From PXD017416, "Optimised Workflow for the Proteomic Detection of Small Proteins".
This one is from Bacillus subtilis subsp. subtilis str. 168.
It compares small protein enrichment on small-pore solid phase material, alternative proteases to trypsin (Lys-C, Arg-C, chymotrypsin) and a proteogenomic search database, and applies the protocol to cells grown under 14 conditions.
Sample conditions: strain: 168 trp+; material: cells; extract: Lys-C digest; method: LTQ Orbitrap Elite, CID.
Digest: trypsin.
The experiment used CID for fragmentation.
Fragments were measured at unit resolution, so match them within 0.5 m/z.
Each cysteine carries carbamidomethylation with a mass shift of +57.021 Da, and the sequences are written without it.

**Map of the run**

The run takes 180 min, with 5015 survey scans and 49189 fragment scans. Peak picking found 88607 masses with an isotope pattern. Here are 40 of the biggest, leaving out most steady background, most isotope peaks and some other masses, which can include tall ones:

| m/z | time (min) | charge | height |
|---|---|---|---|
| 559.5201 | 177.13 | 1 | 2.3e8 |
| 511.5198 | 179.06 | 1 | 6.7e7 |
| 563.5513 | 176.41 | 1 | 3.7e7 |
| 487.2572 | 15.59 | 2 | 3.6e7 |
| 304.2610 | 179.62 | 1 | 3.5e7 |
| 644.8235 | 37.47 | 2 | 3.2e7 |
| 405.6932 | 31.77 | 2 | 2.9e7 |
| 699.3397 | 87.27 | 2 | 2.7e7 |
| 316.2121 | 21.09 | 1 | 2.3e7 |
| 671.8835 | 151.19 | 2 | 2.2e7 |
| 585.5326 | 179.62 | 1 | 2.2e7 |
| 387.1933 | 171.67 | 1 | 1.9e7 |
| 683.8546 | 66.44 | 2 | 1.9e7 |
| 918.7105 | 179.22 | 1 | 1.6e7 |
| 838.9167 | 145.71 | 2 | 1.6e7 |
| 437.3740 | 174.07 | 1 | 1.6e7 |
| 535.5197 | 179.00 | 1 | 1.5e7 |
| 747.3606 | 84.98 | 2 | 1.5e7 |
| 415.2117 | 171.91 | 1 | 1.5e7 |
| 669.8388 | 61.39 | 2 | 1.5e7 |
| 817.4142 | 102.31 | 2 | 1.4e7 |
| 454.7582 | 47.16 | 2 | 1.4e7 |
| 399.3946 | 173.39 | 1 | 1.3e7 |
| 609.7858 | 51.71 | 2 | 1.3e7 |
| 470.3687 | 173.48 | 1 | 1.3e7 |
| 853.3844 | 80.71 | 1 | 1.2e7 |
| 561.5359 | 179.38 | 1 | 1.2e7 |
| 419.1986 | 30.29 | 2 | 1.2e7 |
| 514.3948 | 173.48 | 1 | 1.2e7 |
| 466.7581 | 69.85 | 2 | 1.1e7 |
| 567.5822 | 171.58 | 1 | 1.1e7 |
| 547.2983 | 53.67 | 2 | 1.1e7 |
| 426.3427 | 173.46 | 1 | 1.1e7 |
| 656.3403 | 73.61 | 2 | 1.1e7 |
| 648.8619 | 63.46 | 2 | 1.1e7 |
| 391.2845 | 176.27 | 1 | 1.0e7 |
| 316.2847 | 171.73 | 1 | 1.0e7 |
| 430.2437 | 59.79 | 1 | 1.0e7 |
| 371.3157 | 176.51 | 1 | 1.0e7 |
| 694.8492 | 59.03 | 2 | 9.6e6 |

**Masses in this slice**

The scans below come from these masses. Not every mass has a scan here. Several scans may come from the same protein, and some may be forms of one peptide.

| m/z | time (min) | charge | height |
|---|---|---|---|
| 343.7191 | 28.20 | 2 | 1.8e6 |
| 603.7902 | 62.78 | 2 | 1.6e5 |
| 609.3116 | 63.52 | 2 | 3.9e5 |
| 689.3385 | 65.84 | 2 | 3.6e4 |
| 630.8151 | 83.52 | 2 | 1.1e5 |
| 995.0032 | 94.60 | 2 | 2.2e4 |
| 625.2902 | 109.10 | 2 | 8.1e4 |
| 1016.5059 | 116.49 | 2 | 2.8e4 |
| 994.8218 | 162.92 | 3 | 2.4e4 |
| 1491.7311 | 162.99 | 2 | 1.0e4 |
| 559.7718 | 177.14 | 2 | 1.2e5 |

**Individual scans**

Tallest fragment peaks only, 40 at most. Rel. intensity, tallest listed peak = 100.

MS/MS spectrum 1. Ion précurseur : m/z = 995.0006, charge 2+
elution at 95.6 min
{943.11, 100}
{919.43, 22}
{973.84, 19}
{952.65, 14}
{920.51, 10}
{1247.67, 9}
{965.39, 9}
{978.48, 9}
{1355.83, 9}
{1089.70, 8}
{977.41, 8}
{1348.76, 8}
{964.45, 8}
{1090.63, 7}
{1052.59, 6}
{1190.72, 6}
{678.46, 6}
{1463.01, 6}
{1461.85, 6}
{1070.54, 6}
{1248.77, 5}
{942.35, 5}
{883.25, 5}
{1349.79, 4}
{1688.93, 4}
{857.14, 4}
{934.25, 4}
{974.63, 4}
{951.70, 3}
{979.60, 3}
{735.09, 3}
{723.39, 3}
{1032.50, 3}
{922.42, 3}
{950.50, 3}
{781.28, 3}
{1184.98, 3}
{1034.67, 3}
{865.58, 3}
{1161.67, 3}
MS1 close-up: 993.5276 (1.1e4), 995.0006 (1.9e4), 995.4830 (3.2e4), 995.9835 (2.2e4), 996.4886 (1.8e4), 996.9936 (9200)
Shortlist:
#1 TQANILTGTGLPVSNDEMK (99%)
Peak annotations:
  723.39 y6
  919.43 y8
  920.51 y8 13C
  1032.50 y9
  1052.59 b11-H2O
  1070.54 b11
  1089.70 y10
  1190.72 y11
  1247.67 y12
  1348.76 y13
  1349.79 y13 13C
  1461.85 y14
  1463.01 y14 13C
  1688.93 y16

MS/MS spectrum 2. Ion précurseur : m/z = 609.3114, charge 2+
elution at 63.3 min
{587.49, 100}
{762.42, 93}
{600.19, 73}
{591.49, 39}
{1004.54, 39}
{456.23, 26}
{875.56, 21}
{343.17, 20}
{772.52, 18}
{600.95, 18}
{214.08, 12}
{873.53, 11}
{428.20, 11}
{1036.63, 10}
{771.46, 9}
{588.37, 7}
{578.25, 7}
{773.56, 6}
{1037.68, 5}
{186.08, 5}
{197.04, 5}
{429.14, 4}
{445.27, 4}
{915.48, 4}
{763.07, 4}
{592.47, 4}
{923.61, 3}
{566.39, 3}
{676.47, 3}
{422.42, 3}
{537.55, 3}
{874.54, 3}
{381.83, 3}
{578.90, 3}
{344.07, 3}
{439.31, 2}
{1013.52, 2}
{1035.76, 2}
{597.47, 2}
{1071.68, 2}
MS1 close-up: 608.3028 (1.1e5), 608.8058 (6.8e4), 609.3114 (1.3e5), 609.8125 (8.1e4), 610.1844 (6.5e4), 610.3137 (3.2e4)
Shortlist:
#1 NVEIPQDFQK (99%)
Peak annotations:
  186.08 a2
  197.04 b2-NH3
  214.08 b2
  343.17 b3
  381.83 y6 2+
  422.42 y3
  428.20 a4
  439.31 b4-NH3
  456.23 b4
  600.19 p-H2O 2+
  762.42 y6
  875.56 y7
  915.48 a8
  1004.54 y8
  1071.68 b9

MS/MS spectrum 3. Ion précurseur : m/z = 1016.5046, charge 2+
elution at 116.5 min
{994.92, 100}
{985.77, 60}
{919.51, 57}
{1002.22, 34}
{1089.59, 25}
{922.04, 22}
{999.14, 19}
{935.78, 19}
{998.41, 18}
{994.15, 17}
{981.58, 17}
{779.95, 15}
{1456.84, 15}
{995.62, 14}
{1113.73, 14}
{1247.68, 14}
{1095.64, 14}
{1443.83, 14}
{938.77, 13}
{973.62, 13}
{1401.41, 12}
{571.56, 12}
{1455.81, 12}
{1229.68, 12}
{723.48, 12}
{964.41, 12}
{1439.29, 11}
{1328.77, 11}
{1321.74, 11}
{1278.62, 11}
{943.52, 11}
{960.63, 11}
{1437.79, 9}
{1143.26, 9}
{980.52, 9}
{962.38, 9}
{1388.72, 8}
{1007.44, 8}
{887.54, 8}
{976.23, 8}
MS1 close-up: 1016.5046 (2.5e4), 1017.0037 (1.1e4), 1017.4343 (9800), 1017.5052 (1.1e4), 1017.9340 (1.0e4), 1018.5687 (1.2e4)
Shortlist:
#1 [Carbamyl]-TQANILTGTGLPVSNDEMK (40%)
Peak annotations:
  723.48 y6
  919.51 y8
  943.52 b9
  1089.59 y10
  1095.64 b11-H2O
  1113.73 b11
  1229.68 y12-H2O
  1247.68 y12
  1443.83 y14-H2O

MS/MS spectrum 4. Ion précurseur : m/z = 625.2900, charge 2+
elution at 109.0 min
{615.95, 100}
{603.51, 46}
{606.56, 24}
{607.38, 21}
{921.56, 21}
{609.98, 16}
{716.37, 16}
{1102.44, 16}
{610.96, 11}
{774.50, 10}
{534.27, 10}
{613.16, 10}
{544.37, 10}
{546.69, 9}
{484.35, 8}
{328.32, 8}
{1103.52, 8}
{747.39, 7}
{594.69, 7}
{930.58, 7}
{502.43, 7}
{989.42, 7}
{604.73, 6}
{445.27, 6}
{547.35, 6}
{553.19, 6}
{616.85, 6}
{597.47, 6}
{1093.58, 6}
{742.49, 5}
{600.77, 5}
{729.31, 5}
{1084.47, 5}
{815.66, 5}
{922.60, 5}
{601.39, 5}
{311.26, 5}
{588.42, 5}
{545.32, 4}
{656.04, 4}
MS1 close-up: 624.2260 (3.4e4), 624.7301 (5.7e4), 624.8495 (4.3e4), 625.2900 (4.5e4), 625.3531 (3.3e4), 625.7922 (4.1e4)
Shortlist:
#1 [Carbamyl]-LYDVYNEYK (85%)
Peak annotations:
  534.27 b4
  547.35 y8 2+
  553.19 y4
  615.95 p-H2O 2+
  716.37 y5
  930.58 y7
  1093.58 y8

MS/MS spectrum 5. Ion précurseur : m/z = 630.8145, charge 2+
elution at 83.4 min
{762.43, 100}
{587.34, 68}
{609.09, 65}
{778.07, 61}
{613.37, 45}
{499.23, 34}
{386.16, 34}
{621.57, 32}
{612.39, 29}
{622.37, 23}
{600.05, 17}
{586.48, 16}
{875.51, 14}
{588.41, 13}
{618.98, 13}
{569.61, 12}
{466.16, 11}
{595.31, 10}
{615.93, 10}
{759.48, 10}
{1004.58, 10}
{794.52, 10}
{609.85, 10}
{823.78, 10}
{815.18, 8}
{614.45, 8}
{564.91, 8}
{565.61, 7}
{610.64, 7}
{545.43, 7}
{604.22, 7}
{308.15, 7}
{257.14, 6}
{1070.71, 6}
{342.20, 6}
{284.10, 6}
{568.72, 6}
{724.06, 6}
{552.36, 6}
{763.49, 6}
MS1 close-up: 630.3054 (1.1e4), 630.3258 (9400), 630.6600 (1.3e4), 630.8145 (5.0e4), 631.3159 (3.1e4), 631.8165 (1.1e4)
Relative to scan 2, this peptide measures about 43.01 Da heavier. Shared peaks include scan 2's y6, y7 and y8. Shifted by that mass: scan 2's b2 to 257.14, b3 to 386.16, b4 to 499.23.
Shortlist:
#1 [Carbamyl]-NVEIPQDFQK (85%)
Peak annotations:
  257.14 b2
  386.16 b3
  499.23 b4
  552.36 y9 2+
  621.57 p-H2O 2+
  762.43 y6
  763.49 y6 13C
  875.51 y7
  1004.58 y8

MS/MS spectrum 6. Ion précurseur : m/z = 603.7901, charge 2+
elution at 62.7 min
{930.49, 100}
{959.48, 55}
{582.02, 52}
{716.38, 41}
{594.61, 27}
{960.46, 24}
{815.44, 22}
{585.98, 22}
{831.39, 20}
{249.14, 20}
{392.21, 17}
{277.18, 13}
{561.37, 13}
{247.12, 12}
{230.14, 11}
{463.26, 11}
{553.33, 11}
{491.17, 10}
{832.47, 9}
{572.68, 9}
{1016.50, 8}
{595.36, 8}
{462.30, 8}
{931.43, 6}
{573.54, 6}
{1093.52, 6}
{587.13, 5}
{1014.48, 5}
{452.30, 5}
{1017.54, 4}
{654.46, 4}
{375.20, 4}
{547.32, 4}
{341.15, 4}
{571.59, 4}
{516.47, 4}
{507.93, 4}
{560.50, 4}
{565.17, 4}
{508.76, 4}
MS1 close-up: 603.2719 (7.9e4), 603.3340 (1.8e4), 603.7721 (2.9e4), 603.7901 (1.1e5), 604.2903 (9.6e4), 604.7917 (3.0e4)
Against scan 4, this peptide measures about 43.00 Da lighter. The peaks in common include that scan's y4, y5, y7, y8 and y8 2+. Shifted by that mass: scan 4's b4 to 491.17.
Shortlist:
#1 LYDVYNEYK (99%)
Peak annotations:
  249.14 a2
  277.18 b2
  375.20 b3-NH3
  392.21 b3
  463.26 a4
  491.17 b4
  547.32 y8 2+
  553.33 y4
  594.61 p-H2O 2+
  654.46 b5
  716.38 y5
  815.44 y6
  930.49 y7
  931.43 y7 13C
  1093.52 y8

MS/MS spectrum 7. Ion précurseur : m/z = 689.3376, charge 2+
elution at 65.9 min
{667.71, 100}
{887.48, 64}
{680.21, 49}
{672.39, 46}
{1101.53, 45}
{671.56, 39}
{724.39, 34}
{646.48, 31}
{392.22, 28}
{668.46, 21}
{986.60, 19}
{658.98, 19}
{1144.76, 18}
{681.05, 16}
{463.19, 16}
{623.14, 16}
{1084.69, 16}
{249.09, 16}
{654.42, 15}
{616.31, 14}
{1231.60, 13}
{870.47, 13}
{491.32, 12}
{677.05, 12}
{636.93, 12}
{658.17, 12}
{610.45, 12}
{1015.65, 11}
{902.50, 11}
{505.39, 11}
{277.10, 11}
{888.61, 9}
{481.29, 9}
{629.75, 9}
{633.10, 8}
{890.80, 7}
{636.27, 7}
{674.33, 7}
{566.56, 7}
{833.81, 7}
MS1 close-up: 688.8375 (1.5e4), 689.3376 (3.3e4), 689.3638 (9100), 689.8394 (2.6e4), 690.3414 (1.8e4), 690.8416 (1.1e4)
Compared with scan 6, this peptide measures about 171.09 Da heavier. The peaks in common include scan 6's b2, b3, b4 and b5. Moved by the same mass, divided by the ion's charge: scan 6's y4 to 724.39 (y5 here), y5 to 887.48 (y6 here), y6 to 986.60 (y7 here), y7 to 1101.53 (y8 here), y8 2+ to 633.10 (y9 2+ here).
Shortlist:
#1 LYDVYNEYK[Carbamyl]K (90%)
Peak annotations:
  249.09 a2
  277.10 b2
  392.22 b3
  481.29 y3
  491.32 b4
  610.45 y4
  616.31 b9 2+
  633.10 y9 2+
  636.27 b5-H2O
  654.42 b5
  680.21 p-H2O 2+
  724.39 y5
  870.47 y6-NH3
  887.48 y6
  888.61 y6 13C
  986.60 y7
  1101.53 y8
  1231.60 b9

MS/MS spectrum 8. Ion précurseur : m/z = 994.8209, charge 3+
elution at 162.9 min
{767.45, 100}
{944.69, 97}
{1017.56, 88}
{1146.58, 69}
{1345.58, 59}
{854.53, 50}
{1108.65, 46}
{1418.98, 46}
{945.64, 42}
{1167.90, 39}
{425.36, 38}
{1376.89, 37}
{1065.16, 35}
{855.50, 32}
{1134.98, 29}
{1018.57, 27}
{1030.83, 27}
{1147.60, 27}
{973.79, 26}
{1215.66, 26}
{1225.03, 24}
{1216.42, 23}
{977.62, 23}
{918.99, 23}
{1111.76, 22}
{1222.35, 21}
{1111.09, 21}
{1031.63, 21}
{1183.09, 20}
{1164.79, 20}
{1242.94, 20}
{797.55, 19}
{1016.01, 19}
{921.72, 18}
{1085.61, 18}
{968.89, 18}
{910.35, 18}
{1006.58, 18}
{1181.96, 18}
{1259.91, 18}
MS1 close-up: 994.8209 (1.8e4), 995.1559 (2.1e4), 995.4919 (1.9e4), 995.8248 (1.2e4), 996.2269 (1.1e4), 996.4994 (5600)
Shortlist:
#1 FSSELGPLIGYIVSEMLEYSDVQMFK (90%)
Peak annotations:
  425.36 y3
  767.45 y6
  854.53 y7
  855.50 y7 13C
  910.35 y15 2+ or b17-H2O 2+
  918.99 b17 2+
  944.69 b9
  945.64 b9 13C
  1017.56 y8
  1018.57 y8 13C
  1065.16 b19 2+
  1108.65 b20 2+
  1146.58 y9
  1147.60 y9 13C
  1164.79 b11
  1181.96 y20 2+
  1215.66 b22 2+
  1259.91 y10 or b12-H2O
  1345.58 b24 2+
  1376.89 b13
  1418.98 b25 2+

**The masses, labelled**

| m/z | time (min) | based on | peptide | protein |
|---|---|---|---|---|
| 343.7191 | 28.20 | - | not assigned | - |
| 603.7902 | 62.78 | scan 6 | LYDVYNEYK | yokG |
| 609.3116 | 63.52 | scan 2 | NVEIPQDFQK | yokG |
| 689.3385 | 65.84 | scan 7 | LYDVYNEYK[Carbamyl]K | yokG |
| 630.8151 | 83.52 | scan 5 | [Carbamyl]-NVEIPQDFQK | yokG |
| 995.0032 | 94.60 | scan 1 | TQANILTGTGLPVSNDEMK | yokG |
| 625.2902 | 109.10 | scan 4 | [Carbamyl]-LYDVYNEYK | yokG |
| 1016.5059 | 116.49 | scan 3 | [Carbamyl]-TQANILTGTGLPVSNDEMK (only a guess) | yokG, if the peptide is right |
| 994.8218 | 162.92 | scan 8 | FSSELGPLIGYIVSEMLEYSDVQMFK | yokG |
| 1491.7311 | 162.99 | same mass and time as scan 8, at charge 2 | FSSELGPLIGYIVSEMLEYSDVQMFK | yokG |
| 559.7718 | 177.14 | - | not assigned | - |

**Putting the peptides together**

- Scans 1, 2, 4, 5, 6, 7 and 8: 5 peptides of SPbeta prophage-derived pesticidal crystal protein-like YokG (yokG, O32000). These scans cover residues 34-52, 60-79 and 228-253 of its 357 residues. Scan 3 may belong here too.